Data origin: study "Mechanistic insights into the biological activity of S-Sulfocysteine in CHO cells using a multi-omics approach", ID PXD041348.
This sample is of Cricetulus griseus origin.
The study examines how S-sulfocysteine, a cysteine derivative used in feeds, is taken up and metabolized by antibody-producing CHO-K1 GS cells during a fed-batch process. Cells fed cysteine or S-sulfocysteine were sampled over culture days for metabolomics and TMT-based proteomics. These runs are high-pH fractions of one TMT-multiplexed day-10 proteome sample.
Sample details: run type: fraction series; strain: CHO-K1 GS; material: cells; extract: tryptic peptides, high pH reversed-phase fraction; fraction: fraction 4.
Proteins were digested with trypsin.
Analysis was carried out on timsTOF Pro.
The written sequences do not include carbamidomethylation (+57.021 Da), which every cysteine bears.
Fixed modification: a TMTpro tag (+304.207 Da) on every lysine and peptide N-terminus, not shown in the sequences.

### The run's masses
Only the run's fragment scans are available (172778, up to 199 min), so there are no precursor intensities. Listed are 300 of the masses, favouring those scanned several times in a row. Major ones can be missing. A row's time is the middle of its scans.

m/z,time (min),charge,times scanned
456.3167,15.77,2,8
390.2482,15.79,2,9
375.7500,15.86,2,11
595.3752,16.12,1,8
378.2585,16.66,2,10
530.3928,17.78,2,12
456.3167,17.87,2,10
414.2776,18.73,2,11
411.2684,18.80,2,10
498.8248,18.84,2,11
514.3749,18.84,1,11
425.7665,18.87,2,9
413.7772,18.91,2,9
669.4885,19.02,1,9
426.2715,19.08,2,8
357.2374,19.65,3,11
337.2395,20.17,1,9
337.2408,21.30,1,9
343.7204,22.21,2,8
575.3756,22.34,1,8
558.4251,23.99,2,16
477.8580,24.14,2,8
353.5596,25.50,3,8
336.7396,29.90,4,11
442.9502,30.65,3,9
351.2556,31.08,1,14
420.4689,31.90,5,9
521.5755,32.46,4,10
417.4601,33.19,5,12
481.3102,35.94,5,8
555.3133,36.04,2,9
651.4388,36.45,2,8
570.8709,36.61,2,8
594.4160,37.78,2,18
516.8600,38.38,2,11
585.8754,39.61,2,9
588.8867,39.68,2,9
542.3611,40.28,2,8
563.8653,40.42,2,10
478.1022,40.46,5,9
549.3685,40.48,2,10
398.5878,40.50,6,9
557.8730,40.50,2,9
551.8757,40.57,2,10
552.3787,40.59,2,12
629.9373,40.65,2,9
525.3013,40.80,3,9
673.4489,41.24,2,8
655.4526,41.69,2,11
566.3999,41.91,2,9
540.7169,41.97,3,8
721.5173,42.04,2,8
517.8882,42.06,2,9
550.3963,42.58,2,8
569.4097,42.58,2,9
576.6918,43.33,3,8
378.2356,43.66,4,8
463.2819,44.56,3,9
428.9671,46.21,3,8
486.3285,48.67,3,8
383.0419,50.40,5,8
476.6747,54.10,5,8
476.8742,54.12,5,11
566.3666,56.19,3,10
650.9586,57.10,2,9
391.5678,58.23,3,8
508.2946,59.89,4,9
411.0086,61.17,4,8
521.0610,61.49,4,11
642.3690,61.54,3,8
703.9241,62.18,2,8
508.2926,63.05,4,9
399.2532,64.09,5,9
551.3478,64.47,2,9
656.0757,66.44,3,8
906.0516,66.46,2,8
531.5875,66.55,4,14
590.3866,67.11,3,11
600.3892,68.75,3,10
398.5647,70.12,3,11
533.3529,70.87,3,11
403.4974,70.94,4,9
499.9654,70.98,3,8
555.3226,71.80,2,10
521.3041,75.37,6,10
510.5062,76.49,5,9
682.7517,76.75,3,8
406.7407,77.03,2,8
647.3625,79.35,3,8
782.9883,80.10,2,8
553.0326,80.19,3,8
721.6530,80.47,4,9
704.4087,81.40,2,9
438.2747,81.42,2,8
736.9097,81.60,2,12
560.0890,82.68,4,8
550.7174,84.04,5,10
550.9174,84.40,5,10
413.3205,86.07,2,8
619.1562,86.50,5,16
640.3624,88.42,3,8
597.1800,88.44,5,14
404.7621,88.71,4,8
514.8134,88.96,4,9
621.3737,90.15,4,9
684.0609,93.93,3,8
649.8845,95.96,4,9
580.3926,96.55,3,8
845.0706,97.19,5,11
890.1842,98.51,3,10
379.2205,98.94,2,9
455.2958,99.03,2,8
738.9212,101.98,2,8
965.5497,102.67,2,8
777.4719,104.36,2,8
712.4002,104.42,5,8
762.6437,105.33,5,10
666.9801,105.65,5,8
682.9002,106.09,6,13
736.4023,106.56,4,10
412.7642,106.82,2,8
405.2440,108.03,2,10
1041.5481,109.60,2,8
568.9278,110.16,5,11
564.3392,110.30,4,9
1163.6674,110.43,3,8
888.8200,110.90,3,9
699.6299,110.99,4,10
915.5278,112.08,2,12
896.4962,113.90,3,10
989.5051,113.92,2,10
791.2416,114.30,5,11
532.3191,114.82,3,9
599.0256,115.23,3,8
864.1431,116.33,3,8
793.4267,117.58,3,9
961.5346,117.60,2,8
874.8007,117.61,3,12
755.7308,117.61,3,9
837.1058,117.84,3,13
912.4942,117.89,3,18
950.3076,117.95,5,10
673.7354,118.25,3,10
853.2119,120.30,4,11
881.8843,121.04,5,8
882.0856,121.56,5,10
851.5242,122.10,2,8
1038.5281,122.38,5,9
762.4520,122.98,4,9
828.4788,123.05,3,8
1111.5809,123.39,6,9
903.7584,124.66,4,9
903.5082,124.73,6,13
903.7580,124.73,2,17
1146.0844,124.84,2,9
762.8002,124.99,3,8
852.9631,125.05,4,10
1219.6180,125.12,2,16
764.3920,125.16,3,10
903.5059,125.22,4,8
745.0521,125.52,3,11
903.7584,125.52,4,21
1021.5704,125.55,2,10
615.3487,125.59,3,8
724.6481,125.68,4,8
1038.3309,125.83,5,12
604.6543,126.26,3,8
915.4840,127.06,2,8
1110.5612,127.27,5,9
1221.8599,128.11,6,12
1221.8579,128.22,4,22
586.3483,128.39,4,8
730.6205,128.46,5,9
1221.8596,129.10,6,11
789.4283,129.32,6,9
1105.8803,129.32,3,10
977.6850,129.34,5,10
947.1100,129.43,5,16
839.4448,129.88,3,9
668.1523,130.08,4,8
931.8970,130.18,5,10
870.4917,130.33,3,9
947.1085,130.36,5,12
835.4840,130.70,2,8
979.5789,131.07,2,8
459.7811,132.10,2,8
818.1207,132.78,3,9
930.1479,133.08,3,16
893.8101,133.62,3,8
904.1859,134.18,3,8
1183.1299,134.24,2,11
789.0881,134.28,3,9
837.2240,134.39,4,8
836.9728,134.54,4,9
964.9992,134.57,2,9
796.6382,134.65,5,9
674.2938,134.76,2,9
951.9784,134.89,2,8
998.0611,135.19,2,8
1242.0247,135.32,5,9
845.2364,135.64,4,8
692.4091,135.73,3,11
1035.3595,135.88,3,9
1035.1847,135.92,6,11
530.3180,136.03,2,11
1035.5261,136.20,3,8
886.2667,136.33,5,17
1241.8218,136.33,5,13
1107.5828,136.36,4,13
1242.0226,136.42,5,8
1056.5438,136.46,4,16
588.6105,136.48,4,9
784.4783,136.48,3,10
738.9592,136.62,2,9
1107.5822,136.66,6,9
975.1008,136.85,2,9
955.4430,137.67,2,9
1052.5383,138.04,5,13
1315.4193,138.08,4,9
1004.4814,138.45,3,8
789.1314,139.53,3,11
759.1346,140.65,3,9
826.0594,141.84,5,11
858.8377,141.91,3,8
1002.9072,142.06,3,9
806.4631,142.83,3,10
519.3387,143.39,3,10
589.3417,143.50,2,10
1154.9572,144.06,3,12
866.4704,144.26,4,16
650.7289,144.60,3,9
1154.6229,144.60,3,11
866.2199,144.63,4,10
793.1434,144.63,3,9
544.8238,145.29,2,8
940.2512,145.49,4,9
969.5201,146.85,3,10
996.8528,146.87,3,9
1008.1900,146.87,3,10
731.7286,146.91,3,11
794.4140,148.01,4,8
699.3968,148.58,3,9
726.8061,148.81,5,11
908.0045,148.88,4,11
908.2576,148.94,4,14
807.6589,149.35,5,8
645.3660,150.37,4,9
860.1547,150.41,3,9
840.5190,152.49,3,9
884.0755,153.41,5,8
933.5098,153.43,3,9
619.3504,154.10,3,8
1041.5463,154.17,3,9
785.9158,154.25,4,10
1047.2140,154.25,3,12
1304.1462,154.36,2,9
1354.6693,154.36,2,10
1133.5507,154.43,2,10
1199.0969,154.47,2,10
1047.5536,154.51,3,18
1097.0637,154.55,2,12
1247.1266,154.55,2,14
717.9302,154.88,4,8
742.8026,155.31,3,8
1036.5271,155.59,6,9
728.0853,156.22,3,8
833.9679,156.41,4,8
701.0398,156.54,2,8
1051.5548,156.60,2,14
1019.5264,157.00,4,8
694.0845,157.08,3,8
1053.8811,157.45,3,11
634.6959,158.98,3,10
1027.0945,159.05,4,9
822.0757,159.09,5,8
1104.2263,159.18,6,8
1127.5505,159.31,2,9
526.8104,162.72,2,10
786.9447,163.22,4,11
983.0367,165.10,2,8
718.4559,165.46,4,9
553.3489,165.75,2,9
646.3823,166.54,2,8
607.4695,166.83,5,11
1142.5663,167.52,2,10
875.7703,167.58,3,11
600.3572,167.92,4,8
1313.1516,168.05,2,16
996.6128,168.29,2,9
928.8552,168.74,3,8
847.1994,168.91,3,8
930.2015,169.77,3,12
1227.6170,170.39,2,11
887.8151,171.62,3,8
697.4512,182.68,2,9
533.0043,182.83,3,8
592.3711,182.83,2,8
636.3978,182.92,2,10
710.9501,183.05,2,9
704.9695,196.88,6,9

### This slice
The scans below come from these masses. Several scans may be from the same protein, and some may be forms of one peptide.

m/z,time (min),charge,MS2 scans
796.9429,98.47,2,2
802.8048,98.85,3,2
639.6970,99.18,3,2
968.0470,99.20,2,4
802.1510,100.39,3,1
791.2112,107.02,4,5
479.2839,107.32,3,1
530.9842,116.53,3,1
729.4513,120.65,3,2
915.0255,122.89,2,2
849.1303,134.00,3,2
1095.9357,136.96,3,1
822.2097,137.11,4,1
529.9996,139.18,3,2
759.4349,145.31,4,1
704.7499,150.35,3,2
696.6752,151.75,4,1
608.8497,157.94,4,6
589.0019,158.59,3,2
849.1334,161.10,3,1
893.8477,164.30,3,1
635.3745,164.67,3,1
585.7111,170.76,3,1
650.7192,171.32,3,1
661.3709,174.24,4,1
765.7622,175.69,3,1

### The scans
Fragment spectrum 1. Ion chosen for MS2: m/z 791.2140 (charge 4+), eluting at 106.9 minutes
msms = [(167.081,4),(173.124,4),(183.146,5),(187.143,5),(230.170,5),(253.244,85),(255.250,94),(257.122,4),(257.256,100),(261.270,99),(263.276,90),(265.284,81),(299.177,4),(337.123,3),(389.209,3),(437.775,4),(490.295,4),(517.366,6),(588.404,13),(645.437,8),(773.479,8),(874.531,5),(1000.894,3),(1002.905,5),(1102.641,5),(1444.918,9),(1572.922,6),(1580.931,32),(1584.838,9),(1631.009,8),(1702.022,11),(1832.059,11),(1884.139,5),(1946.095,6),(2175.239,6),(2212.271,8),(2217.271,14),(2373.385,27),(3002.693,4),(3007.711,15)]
Peaks accounted for: 1444.918 (y7), 1631.009 (y9), 1702.022 (y10), 2175.239 (y14), 517.366 (b2), 588.404 (b3), 773.479 (b5), 874.531 (b6), 1102.641 (b8)
Top hit: VLAGQTLDINMAGEPKPNRPK (prob. 90%)
Protein: HnRNP-associated with lethal yellow (Raly, G3HAN3)

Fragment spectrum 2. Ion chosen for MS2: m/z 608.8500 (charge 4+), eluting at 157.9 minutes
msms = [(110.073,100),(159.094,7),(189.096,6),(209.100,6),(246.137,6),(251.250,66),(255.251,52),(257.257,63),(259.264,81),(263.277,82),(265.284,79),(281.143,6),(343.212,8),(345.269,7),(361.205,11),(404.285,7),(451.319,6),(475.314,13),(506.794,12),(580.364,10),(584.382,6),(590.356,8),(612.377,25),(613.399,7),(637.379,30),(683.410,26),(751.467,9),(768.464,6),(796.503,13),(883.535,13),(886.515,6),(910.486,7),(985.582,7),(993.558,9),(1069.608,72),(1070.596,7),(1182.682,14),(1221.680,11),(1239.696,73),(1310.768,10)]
Peaks accounted for: 451.319 (y1), 580.364 (y2), 637.379 (y3), 910.486 (y5), 404.285 (b1), 475.314 (b2), 612.377 (b3), 683.410 (b4), 796.503 (b5), 883.535 (b6), 506.794 (b7++), 1069.608 (b8), 1182.682 (b9), 1239.696 (b10), 1221.680 (b10-H2O), 584.382 (a3), 110.073 (imm. H)
Top hit: VAHALSEGLGVIACIGEK (prob. 99%)
Protein: Triosephosphate isomerase (A0A8C2N272)

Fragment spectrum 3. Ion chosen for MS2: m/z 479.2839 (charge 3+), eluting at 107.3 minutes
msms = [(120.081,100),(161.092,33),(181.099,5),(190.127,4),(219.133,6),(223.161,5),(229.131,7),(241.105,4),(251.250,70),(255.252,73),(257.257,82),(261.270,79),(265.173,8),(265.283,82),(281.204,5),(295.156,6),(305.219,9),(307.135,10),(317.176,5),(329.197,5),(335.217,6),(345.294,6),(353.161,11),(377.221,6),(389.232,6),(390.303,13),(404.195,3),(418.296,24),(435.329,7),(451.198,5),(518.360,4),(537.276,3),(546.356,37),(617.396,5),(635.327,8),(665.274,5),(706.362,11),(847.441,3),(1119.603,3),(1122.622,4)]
Peaks accounted for: 635.327 (y5), 706.362 (y6), 418.296 (b1), 546.356 (b2), 617.396 (b3), 390.303 (a1), 518.360 (a2), 404.195 (internal FQQ), 120.081 (imm. F)
Top hit: LQALAGFQQR (prob. 98%)
Protein: 28S rRNA (cytosine-C(5))-methyltransferase (Nsun5, A0A8C2LKC7)

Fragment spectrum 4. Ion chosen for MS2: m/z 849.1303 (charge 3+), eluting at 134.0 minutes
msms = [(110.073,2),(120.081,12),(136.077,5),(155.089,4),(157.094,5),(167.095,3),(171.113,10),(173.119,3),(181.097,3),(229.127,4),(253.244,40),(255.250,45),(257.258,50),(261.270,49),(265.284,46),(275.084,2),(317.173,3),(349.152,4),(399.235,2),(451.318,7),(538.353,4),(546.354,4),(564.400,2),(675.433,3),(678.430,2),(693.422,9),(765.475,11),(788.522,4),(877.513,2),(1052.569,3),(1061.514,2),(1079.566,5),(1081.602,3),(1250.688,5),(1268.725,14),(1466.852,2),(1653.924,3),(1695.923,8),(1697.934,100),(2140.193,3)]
Peaks accounted for: 451.318 (y1), 564.400 (y2), 765.475 (y4), 546.354 (b2), 693.422 (b3), 877.513 (b5), 1079.566 (b7), 120.081 (imm. F)
Top hit: LQFPSDSPTPTGTFSNLK (prob. 90%)
Protein: Tubulin-specific chaperone E (Tbce, A0A8C2MZP0)

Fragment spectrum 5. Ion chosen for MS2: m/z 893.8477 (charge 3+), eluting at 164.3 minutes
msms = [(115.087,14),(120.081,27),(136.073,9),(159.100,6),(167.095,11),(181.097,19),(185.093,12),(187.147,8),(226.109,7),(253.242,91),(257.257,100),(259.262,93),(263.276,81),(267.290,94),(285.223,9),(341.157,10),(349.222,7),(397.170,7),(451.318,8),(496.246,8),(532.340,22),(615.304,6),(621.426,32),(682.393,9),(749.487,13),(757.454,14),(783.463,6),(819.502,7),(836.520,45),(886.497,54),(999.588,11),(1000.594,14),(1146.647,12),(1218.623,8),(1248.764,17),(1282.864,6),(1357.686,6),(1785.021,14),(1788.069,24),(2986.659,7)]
Peaks accounted for: 451.318 (y1), 621.426 (y3), 749.487 (y4), 836.520 (y5), 1248.764 (y9), 682.393 (y10++), 532.340 (b2), 757.454 (b4), 886.497 (b5), 999.588 (b6), 1146.647 (b7), 819.502 (y5-NH3), 120.081 (imm. F), 1000.594 (b6 iso1)
Top hit: NLPQELFAVDPTTISQGLK (prob. 99%)
Protein: Fc receptor-like A-like isoform 1 (H671_5g13882, A0A061I3E4)

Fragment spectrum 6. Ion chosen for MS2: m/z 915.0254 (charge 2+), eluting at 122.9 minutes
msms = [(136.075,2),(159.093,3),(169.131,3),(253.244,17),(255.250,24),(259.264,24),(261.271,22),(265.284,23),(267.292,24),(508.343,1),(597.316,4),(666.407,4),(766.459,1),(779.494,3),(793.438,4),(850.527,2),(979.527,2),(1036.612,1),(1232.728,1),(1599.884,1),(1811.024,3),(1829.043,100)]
Peaks accounted for: 508.343 (y2), 666.407 (y4), 779.494 (y5), 850.527 (y6), 1036.612 (y7), 1232.728 (y9), 597.316 (b2), 793.438 (b4), 979.527 (b5), 1829.043 (precursor), 136.075 (imm. Y), 159.093 (imm. W)
Top hit: YEPVWAIGTGK (prob. 90%)
Protein: Triosephosphate isomerase (A0A8C2N272)

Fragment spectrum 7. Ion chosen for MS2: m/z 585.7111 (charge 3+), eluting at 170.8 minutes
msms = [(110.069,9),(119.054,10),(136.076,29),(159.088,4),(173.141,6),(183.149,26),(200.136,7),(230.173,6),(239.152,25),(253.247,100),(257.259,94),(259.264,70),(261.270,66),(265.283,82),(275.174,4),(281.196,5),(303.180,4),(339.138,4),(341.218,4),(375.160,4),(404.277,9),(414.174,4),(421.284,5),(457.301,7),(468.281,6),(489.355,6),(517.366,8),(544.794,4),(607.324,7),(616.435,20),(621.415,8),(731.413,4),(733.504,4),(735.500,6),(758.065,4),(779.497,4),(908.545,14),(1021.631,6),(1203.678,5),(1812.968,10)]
Peaks accounted for: 621.415 (y3), 404.277 (b1), 517.366 (b2), 616.435 (b3), 779.497 (b4), 908.545 (b5), 1021.631 (b6), 136.076 (imm. Y)
Top hit: VLVYELLLGK (prob. 90%)
Protein: 28S rRNA (cytosine-C(5))-methyltransferase (Nsun5, A0A8C2LKC7)

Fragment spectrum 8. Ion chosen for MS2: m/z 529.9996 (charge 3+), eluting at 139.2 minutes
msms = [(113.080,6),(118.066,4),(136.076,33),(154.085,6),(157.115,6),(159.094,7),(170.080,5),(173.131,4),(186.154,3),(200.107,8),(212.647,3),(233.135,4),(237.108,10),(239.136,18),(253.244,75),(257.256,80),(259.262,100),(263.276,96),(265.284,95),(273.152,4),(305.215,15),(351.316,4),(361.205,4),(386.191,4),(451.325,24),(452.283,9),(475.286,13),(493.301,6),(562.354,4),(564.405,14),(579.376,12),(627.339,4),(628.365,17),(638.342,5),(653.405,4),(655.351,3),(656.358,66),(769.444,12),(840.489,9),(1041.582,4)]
Peaks accounted for: 451.325 (y1), 564.405 (y2), 493.301 (b2), 656.358 (b3), 769.444 (b4), 840.489 (b5), 475.286 (b2-H2O), 638.342 (b3-H2O), 628.365 (a3), 136.076 (imm. Y), 305.215 (cleaved tag)
Top hit: TSYIAALLK (prob. 98%)
Protein: 28S rRNA (cytosine-C(5))-methyltransferase (Nsun5, A0A8C2LKC7)

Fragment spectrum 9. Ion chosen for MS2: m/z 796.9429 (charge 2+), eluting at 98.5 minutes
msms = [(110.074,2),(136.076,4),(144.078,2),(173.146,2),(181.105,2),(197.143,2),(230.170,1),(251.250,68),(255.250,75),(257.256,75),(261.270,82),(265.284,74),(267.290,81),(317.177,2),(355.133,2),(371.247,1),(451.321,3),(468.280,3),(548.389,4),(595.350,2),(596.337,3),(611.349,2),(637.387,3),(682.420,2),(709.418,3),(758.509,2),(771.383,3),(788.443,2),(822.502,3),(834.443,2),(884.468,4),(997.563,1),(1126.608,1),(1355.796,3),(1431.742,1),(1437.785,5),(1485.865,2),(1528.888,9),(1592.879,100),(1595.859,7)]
Peaks accounted for: 451.321 (y1), 611.349 (y2), 771.383 (y3), 884.468 (y4), 997.563 (y5), 468.280 (b1), 596.337 (b2), 709.418 (b3), 822.502 (b4), 788.443 (precursor-NH3++), 1592.879 (precursor), 136.076 (imm. Y)
Top hit: YQLLCCK (prob. 90%)
Protein: Tubulin-specific chaperone E (Tbce, A0A8C2MZP0)

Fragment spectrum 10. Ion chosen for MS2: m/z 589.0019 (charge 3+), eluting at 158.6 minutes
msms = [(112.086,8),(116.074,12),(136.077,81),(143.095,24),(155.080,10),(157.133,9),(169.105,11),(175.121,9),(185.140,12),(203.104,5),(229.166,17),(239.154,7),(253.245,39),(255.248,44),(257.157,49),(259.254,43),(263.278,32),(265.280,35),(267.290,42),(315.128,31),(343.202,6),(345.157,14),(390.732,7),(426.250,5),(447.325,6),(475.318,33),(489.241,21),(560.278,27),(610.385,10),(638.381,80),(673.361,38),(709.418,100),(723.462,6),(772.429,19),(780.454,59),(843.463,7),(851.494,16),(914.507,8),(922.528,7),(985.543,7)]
Peaks accounted for: 175.121 (y1), 489.241 (y5), 560.278 (y6), 673.361 (y7), 772.429 (y8), 843.463 (y9), 914.507 (y10), 985.543 (y11), 475.318 (b2), 638.381 (b3), 709.418 (b4), 780.454 (b5), 851.494 (b6), 922.528 (b7), 447.325 (a2), 610.385 (a3), 315.128 (internal GAEG), 112.086 (imm. R-NH3), 136.077 (imm. Y)
Top hit: GLYAAAAAVLAGAEGR (prob. 99%)
Protein: 28S rRNA (cytosine-C(5))-methyltransferase (Nsun5, A0A8C2LKC7)

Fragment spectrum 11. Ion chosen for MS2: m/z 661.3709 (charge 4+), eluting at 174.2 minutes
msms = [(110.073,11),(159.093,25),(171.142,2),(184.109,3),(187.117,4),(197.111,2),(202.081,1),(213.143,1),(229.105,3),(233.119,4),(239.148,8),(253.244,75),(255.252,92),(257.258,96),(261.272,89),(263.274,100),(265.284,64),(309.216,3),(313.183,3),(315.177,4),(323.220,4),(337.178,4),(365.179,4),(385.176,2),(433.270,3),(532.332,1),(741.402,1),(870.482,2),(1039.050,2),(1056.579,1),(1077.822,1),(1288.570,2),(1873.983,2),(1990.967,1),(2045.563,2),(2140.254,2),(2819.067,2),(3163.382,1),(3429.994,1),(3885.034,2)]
Peaks accounted for: 433.270 (b1), 1039.050 (b13++)
Top hit: QSSSFRGLSFQKDDK (prob. 30%)
Protein: Uncharacterized protein (I79_024697, G3ILD3), if the peptide is right

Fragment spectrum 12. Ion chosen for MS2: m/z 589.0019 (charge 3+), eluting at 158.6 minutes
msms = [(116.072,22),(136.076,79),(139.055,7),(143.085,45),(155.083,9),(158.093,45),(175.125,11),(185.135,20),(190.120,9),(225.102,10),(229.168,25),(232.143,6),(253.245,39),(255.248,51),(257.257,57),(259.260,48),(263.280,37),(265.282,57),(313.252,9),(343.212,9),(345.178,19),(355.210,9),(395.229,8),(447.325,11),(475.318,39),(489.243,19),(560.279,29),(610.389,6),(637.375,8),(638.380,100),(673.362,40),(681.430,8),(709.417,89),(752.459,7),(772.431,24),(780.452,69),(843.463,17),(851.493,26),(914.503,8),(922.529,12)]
Same precursor as scan 10 and at about the same time. Recurring here: that scan's b6, b7, y5, y6, y7, y8, y9 and y10.
Peaks accounted for: 232.143 (y2), 489.243 (y5), 560.279 (y6), 673.362 (y7), 772.431 (y8), 843.463 (y9), 914.503 (y10), 475.318 (b2), 638.380 (b3), 709.417 (b4), 780.452 (b5), 851.493 (b6), 922.529 (b7), 158.093 (y1-NH3), 447.325 (a2), 610.389 (a3), 752.459 (a5), 136.076 (imm. Y)
Top hit: GLYAAAAAVLAGAEGR (prob. 99%)
Protein: 28S rRNA (cytosine-C(5))-methyltransferase (Nsun5, A0A8C2LKC7)

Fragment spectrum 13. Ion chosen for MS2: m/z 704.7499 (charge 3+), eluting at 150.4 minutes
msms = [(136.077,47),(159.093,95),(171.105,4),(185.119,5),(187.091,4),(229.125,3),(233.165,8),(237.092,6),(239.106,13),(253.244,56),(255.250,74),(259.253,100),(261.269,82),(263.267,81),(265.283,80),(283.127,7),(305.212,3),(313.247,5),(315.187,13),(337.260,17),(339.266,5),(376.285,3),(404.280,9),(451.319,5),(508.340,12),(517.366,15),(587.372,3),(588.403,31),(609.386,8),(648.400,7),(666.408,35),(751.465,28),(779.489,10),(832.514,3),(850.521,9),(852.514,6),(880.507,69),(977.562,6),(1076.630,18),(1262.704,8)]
Against scan 6, the neutral mass is about 283.19 Da heavier. The peaks in common include scan 6's y2, y4, y5 and y6. Moved by the same mass: scan 6's b2 to 880.507 (b5 here), b4 to 1076.630 (b7 here), b5 to 1262.704 (b8 here).
Peaks accounted for: 451.319 (y1), 508.340 (y2), 609.386 (y3), 666.408 (y4), 779.489 (y5), 850.521 (y6), 404.280 (b1), 517.366 (b2), 588.403 (b3), 751.465 (b4), 880.507 (b5), 977.562 (b6), 1076.630 (b7), 1262.704 (b8), 648.400 (y4-H2O), 832.514 (y6-H2O), 376.285 (a1), 852.514 (a5), 136.077 (imm. Y), 159.093 (imm. W), 305.212 (cleaved tag)
Top hit: VLAYEPVWAIGTGK (prob. 99%)
Protein: Triosephosphate isomerase (A0A8C2N272)

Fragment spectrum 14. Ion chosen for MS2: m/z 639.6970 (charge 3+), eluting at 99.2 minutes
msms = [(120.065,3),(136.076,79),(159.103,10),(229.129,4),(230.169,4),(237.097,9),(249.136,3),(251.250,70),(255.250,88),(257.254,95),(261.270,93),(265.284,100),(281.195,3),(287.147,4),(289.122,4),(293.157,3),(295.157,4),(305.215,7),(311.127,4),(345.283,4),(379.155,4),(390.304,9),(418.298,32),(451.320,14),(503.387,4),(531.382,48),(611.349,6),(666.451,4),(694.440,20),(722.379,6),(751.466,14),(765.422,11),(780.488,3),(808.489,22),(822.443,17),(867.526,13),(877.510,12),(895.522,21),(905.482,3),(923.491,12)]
Peaks accounted for: 451.320 (y1), 611.349 (y2), 765.422 (y4), 822.443 (y5), 923.491 (y6), 418.298 (b1), 531.382 (b2), 694.440 (b3), 751.466 (b4), 808.489 (b5), 895.522 (b6), 905.482 (y6-H2O), 877.510 (b6-H2O), 390.304 (a1), 503.387 (a2), 666.451 (a3), 780.488 (a5), 867.526 (a6), 136.076 (imm. Y), 305.215 (cleaved tag)
Top hit: IIYGGSVTGAT(-18.01)CK (prob. 85%)
Protein: Triosephosphate isomerase (A0A8C2N272)

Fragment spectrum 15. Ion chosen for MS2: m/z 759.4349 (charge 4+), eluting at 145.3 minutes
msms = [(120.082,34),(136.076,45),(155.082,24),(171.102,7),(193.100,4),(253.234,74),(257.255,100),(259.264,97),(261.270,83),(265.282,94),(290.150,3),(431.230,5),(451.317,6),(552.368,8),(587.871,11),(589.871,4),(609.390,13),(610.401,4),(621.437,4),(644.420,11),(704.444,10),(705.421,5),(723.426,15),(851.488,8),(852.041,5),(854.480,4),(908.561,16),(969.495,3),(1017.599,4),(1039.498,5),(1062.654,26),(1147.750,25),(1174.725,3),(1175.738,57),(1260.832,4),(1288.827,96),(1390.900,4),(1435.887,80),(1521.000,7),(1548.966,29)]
Peaks accounted for: 451.317 (y1), 552.368 (y2), 609.390 (y3), 723.426 (y4), 854.480 (y5), 969.495 (y6), 1062.654 (b5), 1175.738 (b6), 1288.827 (b7), 1435.887 (b8), 1548.966 (b9), 852.041 (b11++), 705.421 (y4-H2O), 1039.498 (y7-NH3), 1147.750 (a6), 1260.832 (a7), 155.082 (internal PG), 431.230 (internal IPGY), 120.082 (imm. F), 136.076 (imm. Y)
Top hit: GKNPGIIFIPGYLSDMNGTK (prob. 99%)
Protein: Palmitoyl-protein thioesterase ABHD10, mitochondrial (Abhd10, A0A8C2QLE0)

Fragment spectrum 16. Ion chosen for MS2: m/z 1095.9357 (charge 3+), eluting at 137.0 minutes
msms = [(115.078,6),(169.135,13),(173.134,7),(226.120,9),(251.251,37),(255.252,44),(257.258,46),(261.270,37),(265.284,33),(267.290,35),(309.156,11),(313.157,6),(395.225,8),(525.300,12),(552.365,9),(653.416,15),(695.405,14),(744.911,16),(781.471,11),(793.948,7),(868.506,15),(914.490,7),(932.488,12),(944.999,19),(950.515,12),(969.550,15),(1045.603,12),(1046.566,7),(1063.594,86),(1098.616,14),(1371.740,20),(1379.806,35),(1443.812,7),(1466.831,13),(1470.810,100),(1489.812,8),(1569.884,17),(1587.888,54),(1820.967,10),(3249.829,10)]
Peaks accounted for: 552.365 (y2), 653.416 (y3), 781.471 (y4), 868.506 (y5), 969.550 (y6), 1379.806 (y10), 1466.831 (y11), 950.515 (b7), 1063.594 (b8), 1587.888 (b13), 932.488 (b7-H2O), 1371.740 (b11-H2O), 1470.810 (b12-H2O), 1569.884 (b13-H2O), 226.120 (internal PQ), 525.300 (internal PQTVV)
Top hit: TTPSATSLPQTVVMTSPVTLTSQTTK (prob. 90%)
Protein: Activating transcription factor 1 (Atf1, G3HX80)

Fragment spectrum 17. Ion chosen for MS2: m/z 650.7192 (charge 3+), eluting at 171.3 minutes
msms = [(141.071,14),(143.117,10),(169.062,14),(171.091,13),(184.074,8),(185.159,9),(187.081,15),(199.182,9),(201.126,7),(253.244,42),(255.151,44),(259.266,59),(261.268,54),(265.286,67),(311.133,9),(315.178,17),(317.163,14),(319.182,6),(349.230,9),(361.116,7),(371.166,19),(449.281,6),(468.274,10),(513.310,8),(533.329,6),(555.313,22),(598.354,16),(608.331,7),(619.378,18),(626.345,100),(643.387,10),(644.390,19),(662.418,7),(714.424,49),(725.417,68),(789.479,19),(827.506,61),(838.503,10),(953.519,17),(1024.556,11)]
Peaks accounted for: 643.387 (y6), 714.424 (y7), 827.506 (y8), 468.274 (b1), 555.313 (b2), 626.345 (b3), 725.417 (b4), 838.503 (b5), 953.519 (b6), 1024.556 (b7), 608.331 (b3-H2O), 598.354 (a3)
Top hit: YSAVLDAVIANAGLLR (prob. 99%)
Protein: 28S rRNA (cytosine-C(5))-methyltransferase (Nsun5, A0A8C2LKC7)

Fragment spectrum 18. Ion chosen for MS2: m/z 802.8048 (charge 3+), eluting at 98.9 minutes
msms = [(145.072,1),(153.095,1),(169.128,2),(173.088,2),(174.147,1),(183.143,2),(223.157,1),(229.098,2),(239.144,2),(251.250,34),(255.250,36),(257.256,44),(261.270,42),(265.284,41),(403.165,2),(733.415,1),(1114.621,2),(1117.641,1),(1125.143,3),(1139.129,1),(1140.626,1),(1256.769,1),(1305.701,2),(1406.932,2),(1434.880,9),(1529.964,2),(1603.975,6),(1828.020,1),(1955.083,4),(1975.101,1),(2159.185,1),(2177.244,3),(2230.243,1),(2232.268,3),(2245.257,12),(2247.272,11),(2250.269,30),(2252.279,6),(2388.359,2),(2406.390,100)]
Peaks accounted for: 733.415 (b4), 1305.701 (b9), 1828.020 (b14), 2406.390 (precursor)
Top hit: SNNISISERPVNVLQK (prob. 60%)
Protein: Tubulin-specific chaperone E (Tbce, A0A8C2MZP0), if the peptide is right

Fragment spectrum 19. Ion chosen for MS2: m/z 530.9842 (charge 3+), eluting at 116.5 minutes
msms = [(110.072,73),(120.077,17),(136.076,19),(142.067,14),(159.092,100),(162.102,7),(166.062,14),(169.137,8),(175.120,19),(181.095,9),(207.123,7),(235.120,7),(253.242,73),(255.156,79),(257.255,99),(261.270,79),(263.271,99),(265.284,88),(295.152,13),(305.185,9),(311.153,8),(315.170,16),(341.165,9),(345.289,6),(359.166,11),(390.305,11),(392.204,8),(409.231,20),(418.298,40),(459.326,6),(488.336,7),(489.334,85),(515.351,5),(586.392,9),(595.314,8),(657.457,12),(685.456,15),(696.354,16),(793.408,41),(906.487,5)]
Peaks accounted for: 175.120 (y1), 409.231 (y3), 595.314 (y4), 696.354 (y5), 793.408 (y6), 906.487 (y7), 418.298 (b1), 489.334 (b2), 586.392 (b3), 685.456 (b4), 295.152 (y2-NH3), 392.204 (y3-NH3), 390.305 (a1), 657.457 (a4), 110.072 (imm. H), 159.092 (imm. W)
Top hit: LAPVLPTWPHR (prob. 99%)
Protein: 28S rRNA (cytosine-C(5))-methyltransferase (Nsun5, A0A8C2LKC7)

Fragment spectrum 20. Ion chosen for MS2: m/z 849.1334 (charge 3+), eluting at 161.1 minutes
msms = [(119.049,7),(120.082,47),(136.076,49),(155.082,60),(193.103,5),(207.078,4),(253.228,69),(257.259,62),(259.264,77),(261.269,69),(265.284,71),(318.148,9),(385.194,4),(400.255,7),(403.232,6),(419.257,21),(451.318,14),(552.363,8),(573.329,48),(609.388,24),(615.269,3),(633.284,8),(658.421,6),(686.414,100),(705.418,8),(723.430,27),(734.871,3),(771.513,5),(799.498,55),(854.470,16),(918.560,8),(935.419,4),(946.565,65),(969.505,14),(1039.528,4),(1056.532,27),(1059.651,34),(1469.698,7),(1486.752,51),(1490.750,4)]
Compared with scan 15, the neutral mass is about 489.33 Da lighter. Shared peaks include scan 15's y1, y2, y3, y4, y5 and y6. Shifted by that mass: that scan's b5 to 573.329 (b3 here), b6 to 686.414 (b4 here), b7 to 799.498 (b5 here), b8 to 946.565 (b6 here), b9 to 1059.651 (b7 here).
Peaks accounted for: 451.318 (y1), 552.363 (y2), 609.388 (y3), 723.430 (y4), 854.470 (y5), 969.505 (y6), 1056.532 (y7), 1486.752 (y11), 419.257 (b1), 573.329 (b3), 686.414 (b4), 799.498 (b5), 946.565 (b6), 1059.651 (b7), 705.418 (y4-H2O), 734.871 (y11-H2O++), 658.421 (a4), 155.082 (internal PG), 633.284 (internal PGYLSD), 120.082 (imm. F), 136.076 (imm. Y)
Top hit: NPGIIFIPGYLSDMNGTK (prob. 99%)
Protein: Palmitoyl-protein thioesterase ABHD10, mitochondrial (Abhd10, A0A8C2QLE0)

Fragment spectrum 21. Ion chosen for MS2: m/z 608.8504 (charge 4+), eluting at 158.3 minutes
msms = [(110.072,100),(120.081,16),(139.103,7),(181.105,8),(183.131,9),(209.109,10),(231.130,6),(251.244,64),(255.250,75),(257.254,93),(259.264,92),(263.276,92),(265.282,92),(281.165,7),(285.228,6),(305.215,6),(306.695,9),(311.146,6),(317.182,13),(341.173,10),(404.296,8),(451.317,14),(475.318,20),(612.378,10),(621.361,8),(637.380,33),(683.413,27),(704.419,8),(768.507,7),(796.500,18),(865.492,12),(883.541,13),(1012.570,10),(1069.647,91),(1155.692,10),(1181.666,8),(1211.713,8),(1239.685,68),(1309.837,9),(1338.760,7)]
Same precursor as scan 2 and at about the same time. The peaks in common include scan 2's b2, b3, b4, b5, b6, b10, y1 and y3.
Peaks accounted for: 451.317 (y1), 637.380 (y3), 475.318 (b2), 612.378 (b3), 306.695 (b3++), 683.413 (b4), 796.500 (b5), 883.541 (b6), 1012.570 (b7), 1239.685 (b10), 1338.760 (b11), 768.507 (a5), 110.072 (imm. H), 305.215 (cleaved tag)
Top hit: VAHALSEGLGVIACIGEK (prob. 99%)
Protein: Triosephosphate isomerase (A0A8C2N272)

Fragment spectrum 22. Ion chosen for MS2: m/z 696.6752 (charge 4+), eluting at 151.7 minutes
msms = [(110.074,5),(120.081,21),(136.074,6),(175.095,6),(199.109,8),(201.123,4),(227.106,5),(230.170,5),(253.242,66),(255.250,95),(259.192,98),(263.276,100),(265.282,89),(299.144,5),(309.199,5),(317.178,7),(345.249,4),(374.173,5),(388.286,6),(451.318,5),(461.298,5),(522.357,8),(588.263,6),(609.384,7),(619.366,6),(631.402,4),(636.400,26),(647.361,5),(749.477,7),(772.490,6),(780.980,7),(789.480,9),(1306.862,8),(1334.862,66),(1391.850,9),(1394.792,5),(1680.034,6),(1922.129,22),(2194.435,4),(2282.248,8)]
Peaks accounted for: 451.318 (y1), 522.357 (y2), 636.400 (y3), 749.477 (y4), 631.402 (b4), 789.480 (b6), 1334.862 (b8), 780.980 (b10++), 1922.129 (b13), 619.366 (y3-NH3), 1306.862 (a8), 374.173 (internal PEF), 588.263 (internal PEFVD), 772.490 (internal LKPE), 120.081 (imm. F)
Top hit: LVGGASLKPEFVDIINAK (prob. 99%)
Protein: Triosephosphate isomerase (A0A8C2N272)

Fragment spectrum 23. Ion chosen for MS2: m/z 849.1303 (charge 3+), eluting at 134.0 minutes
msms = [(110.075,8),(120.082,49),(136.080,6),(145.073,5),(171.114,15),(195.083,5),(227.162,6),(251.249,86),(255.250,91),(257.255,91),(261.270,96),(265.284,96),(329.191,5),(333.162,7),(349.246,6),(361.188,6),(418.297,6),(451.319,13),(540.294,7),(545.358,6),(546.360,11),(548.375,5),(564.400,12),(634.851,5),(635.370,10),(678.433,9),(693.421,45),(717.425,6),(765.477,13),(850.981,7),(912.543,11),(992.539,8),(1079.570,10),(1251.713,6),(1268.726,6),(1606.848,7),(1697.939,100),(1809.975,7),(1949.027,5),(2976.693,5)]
Same precursor as scan 4 and at about the same time. Shared peaks include scan 4's b2, b3, b7, y1, y2 and y4.
Peaks accounted for: 451.319 (y1), 564.400 (y2), 765.477 (y4), 912.543 (y5), 1268.726 (y9), 634.851 (y9++), 418.297 (b1), 546.360 (b2), 693.421 (b3), 992.539 (b6), 1079.570 (b7), 1251.713 (y9-NH3), 120.082 (imm. F)
Top hit: LQFPSDSPTPTGTFSNLK (prob. 99%)
Protein: Tubulin-specific chaperone E (Tbce, A0A8C2MZP0)

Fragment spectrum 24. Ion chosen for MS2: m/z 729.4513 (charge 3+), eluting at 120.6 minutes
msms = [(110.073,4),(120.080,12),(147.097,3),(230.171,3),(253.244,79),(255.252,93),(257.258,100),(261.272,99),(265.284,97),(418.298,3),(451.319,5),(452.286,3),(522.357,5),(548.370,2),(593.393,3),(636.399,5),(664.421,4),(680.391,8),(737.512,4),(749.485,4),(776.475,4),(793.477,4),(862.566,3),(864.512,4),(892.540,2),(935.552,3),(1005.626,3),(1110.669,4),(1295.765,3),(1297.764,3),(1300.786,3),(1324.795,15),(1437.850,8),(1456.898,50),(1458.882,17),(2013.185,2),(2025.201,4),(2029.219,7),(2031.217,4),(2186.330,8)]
Relative to scan 22, the neutral mass is about 597.34 Da lighter. Recurring here: that scan's y1, y2, y3 and y4. Moved by the same mass: that scan's b8 to 737.512 (b1 here), b13 to 1324.795 (b6 here).
Peaks accounted for: 451.319 (y1), 522.357 (y2), 636.399 (y3), 749.485 (y4), 862.566 (y5), 737.512 (b1), 1110.669 (b4), 1324.795 (b6), 1437.850 (b7), 2186.330 (precursor), 120.080 (imm. F)
Top hit: KPEFVDIINAK (prob. 90%)
Protein: Triosephosphate isomerase (A0A8C2N272)

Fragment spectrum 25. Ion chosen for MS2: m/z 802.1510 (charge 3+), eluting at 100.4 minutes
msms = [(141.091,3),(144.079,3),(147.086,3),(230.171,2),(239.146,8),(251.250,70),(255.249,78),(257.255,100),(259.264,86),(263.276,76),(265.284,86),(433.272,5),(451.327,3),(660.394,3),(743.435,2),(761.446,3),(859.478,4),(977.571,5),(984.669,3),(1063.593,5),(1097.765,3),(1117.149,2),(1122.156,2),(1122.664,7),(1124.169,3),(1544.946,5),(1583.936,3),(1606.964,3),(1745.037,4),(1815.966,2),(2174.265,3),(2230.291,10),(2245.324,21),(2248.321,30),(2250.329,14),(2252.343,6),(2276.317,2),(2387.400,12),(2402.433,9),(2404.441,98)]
Peaks accounted for: 451.327 (y1), 984.669 (y3), 1097.765 (y4), 1544.946 (y8), 1745.037 (y10), 433.272 (b1), 660.394 (b3), 761.446 (b4), 977.571 (b12++), 743.435 (b4-H2O), 2404.441 (precursor)
Top hit: QVQTVGFENITKK (prob. 90%)
Protein: Tubulin-specific chaperone E (Tbce, A0A8C2MZP0)

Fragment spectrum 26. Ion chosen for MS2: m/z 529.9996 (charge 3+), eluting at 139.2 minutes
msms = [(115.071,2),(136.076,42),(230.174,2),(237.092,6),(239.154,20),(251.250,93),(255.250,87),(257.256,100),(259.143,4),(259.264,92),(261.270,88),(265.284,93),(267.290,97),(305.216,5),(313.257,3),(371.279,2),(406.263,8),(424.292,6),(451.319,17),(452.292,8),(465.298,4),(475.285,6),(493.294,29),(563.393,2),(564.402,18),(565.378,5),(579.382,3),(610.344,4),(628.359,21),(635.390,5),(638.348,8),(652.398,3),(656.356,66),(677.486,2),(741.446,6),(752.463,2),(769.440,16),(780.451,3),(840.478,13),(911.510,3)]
The same precursor as scan 8 and at about the same time. Recurring here: scan 8's b2, b3, b4, b5, y1 and y2.
Peaks accounted for: 451.319 (y1), 564.402 (y2), 677.486 (y3), 406.263 (b1), 493.294 (b2), 656.356 (b3), 769.440 (b4), 840.478 (b5), 911.510 (b6), 475.285 (b2-H2O), 638.348 (b3-H2O), 465.298 (a2), 628.359 (a3), 741.446 (a4), 136.076 (imm. Y), 305.216 (cleaved tag)
Top hit: TSYIAALLK (prob. 99%)
Protein: 28S rRNA (cytosine-C(5))-methyltransferase (Nsun5, A0A8C2LKC7)

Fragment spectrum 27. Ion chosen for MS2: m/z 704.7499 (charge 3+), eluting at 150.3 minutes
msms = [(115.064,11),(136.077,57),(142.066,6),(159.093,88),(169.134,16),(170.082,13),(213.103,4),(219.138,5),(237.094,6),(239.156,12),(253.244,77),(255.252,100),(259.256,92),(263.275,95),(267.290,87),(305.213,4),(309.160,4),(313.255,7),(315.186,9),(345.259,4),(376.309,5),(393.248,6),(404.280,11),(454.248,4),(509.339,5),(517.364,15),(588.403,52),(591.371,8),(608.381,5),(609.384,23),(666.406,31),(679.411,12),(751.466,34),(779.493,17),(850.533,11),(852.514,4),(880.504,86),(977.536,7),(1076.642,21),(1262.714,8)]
Same precursor as scan 13 and at about the same time. The peaks in common include that scan's b4, b5, b7, b8, y3, y4, y5 and y6.
Peaks accounted for: 609.384 (y3), 666.406 (y4), 779.493 (y5), 850.533 (y6), 404.280 (b1), 517.364 (b2), 588.403 (b3), 751.466 (b4), 880.504 (b5), 1076.642 (b7), 1262.714 (b8), 591.371 (y3-H2O), 852.514 (a5), 136.077 (imm. Y), 159.093 (imm. W), 305.213 (cleaved tag)
Top hit: VLAYEPVWAIGTGK (prob. 99%)
Protein: Triosephosphate isomerase (A0A8C2N272)

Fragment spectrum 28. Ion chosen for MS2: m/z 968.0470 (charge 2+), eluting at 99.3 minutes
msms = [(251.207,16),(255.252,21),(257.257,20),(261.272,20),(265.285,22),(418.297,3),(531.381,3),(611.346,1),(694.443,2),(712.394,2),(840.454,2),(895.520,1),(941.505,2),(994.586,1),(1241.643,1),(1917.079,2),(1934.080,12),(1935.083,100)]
Against scan 14, the neutral mass is about 18.01 Da heavier. Recurring here: that scan's b1, b2, b3, b6 and y2. Shifted by that mass: that scan's y5 to 840.454, y6 to 941.505.
Peaks accounted for: 611.346 (y2), 712.394 (y3), 840.454 (y5), 941.505 (y6), 1241.643 (y10), 418.297 (b1), 531.381 (b2), 694.443 (b3), 895.520 (b6), 994.586 (b7), 1935.083 (precursor)
Top hit: IIYGGSVTGATCK (prob. 90%)
Protein: Triosephosphate isomerase (A0A8C2N272)

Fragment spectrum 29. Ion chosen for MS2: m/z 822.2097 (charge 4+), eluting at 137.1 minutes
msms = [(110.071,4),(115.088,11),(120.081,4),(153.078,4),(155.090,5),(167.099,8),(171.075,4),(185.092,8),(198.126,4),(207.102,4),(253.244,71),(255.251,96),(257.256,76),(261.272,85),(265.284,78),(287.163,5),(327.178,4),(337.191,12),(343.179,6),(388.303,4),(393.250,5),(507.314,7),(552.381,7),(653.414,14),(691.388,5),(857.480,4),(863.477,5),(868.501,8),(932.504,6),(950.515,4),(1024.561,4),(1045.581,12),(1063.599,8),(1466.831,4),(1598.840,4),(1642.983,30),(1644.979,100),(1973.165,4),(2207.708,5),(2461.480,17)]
Same neutral mass as scan 16, at another charge and at about the same time. The peaks in common include that scan's b7, b8, y3, y5 and y11.
Peaks accounted for: 653.414 (y3), 868.501 (y5), 1466.831 (y11), 507.314 (b2), 691.388 (b4), 863.477 (b6), 950.515 (b7), 1063.599 (b8), 932.504 (b7-H2O), 1045.581 (b8-H2O)
Top hit: TTPSATSLPQTVVMTSPVTLTSQTTK (prob. 90%)
Protein: Activating transcription factor 1 (Atf1, G3HX80)

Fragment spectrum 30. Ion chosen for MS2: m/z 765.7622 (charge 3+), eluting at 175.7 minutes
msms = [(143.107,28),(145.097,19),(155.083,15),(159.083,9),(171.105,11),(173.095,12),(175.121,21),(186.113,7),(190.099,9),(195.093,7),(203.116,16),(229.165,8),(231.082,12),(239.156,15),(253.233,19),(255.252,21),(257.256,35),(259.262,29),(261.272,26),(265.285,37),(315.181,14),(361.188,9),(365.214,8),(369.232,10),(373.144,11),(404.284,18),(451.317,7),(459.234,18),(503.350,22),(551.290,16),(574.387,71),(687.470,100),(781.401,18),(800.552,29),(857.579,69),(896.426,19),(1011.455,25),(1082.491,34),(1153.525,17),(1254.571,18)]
Peaks accounted for: 175.121 (y1), 551.290 (y4), 781.401 (y6), 896.426 (y7), 1011.455 (y8), 1082.491 (y9), 1153.525 (y10), 1254.571 (y11), 404.284 (b1), 503.350 (b2), 574.387 (b3), 687.470 (b4), 800.552 (b5), 857.579 (b6)
Top hit: VVALIGIATAADDMVTQFR (prob. 99%)
Protein: Palmitoyl-protein thioesterase ABHD10, mitochondrial (Abhd10, A0A8C2QLE0)

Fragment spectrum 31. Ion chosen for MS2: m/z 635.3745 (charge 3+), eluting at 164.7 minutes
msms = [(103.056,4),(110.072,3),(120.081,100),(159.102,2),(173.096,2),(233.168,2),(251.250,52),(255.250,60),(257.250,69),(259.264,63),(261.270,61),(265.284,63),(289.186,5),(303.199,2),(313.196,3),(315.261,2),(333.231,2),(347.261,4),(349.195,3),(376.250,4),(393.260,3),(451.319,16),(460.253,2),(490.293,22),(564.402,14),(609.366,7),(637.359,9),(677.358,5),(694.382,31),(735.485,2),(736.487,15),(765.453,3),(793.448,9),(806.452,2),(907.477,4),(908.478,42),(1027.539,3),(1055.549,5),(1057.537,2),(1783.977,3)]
Peaks accounted for: 451.319 (y1), 564.402 (y2), 736.487 (y4), 376.250 (b1), 490.293 (b2), 637.359 (b3), 694.382 (b4), 793.448 (b5), 908.478 (b6), 1055.549 (b7), 677.358 (b4-NH3), 609.366 (a3), 765.453 (a5), 120.081 (imm. F)
Top hit: ANFGVDFLTALK (prob. 99%)
Protein: Tubulin-specific chaperone E (Tbce, A0A8C2MZP0)

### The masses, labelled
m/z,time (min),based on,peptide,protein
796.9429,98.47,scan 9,YQLLCCK,Tbce
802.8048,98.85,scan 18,SNNISISERPVNVLQK (uncertain),"Tbce, if the peptide is right"
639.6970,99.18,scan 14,IIYGGSVTGAT(-18.01)CK,Triosephosphate isomerase (A0A8C2N272)
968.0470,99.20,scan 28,IIYGGSVTGATCK,Triosephosphate isomerase (A0A8C2N272)
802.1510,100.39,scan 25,QVQTVGFENITKK,Tbce
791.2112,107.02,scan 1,VLAGQTLDINMAGEPKPNRPK,Raly
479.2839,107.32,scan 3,LQALAGFQQR,Nsun5
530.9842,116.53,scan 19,LAPVLPTWPHR,Nsun5
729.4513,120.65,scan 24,KPEFVDIINAK,Triosephosphate isomerase (A0A8C2N272)
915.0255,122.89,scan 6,YEPVWAIGTGK,Triosephosphate isomerase (A0A8C2N272)
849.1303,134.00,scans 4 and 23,LQFPSDSPTPTGTFSNLK,Tbce
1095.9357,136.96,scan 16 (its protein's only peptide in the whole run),TTPSATSLPQTVVMTSPVTLTSQTTK,Atf1 (rests on one peptide)
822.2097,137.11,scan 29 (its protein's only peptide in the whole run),TTPSATSLPQTVVMTSPVTLTSQTTK,Atf1 (rests on one peptide)
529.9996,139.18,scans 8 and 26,TSYIAALLK,Nsun5
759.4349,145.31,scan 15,GKNPGIIFIPGYLSDMNGTK,Abhd10
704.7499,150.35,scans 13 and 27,VLAYEPVWAIGTGK,Triosephosphate isomerase (A0A8C2N272)
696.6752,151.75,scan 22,LVGGASLKPEFVDIINAK,Triosephosphate isomerase (A0A8C2N272)
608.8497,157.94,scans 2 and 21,VAHALSEGLGVIACIGEK,Triosephosphate isomerase (A0A8C2N272)
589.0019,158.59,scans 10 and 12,GLYAAAAAVLAGAEGR,Nsun5
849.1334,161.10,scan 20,NPGIIFIPGYLSDMNGTK,Abhd10
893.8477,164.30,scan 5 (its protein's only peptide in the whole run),NLPQELFAVDPTTISQGLK,Fc receptor-like A-like isoform 1 (A0A061I3E4) (rests on one peptide)
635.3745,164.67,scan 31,ANFGVDFLTALK,Tbce
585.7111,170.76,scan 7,VLVYELLLGK,Nsun5
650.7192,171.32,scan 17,YSAVLDAVIANAGLLR,Nsun5
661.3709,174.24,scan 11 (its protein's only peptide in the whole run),QSSSFRGLSFQKDDK (only a guess),"Uncharacterized protein (G3ILD3), if the peptide is right (rests on one peptide)"
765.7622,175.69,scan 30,VVALIGIATAADDMVTQFR,Abhd10

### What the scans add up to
- Scans 2, 6, 13, 14, 21, 22, 24, 27 and 28: 6 peptides of Triosephosphate isomerase (A0A8C2N272). These scans cover residues 151-168, 199-212, 244-256 and 268-285 of its 286 residues.
- Scans 3, 7, 8, 10, 12, 17, 19 and 26: 6 peptides of 28S rRNA (cytosine-C(5))-methyltransferase (Nsun5, A0A8C2LKC7). These scans cover residues 2-17, 46-61, 73-82, 241-249, 331-340 and 383-393 of its 465 residues.
- Scans 4, 9, 23, 25 and 31: 4 peptides of Tubulin-specific chaperone E (Tbce, A0A8C2MZP0). These scans cover residues 75-86, 110-122, 191-208 and 415-421 of its 524 residues. Scan 18 may belong here too.
- Scans 15, 20 and 30: 3 peptides of Palmitoyl-protein thioesterase ABHD10, mitochondrial (Abhd10, A0A8C2QLE0). These scans cover residues 64-83 and 160-178 of its 297 residues.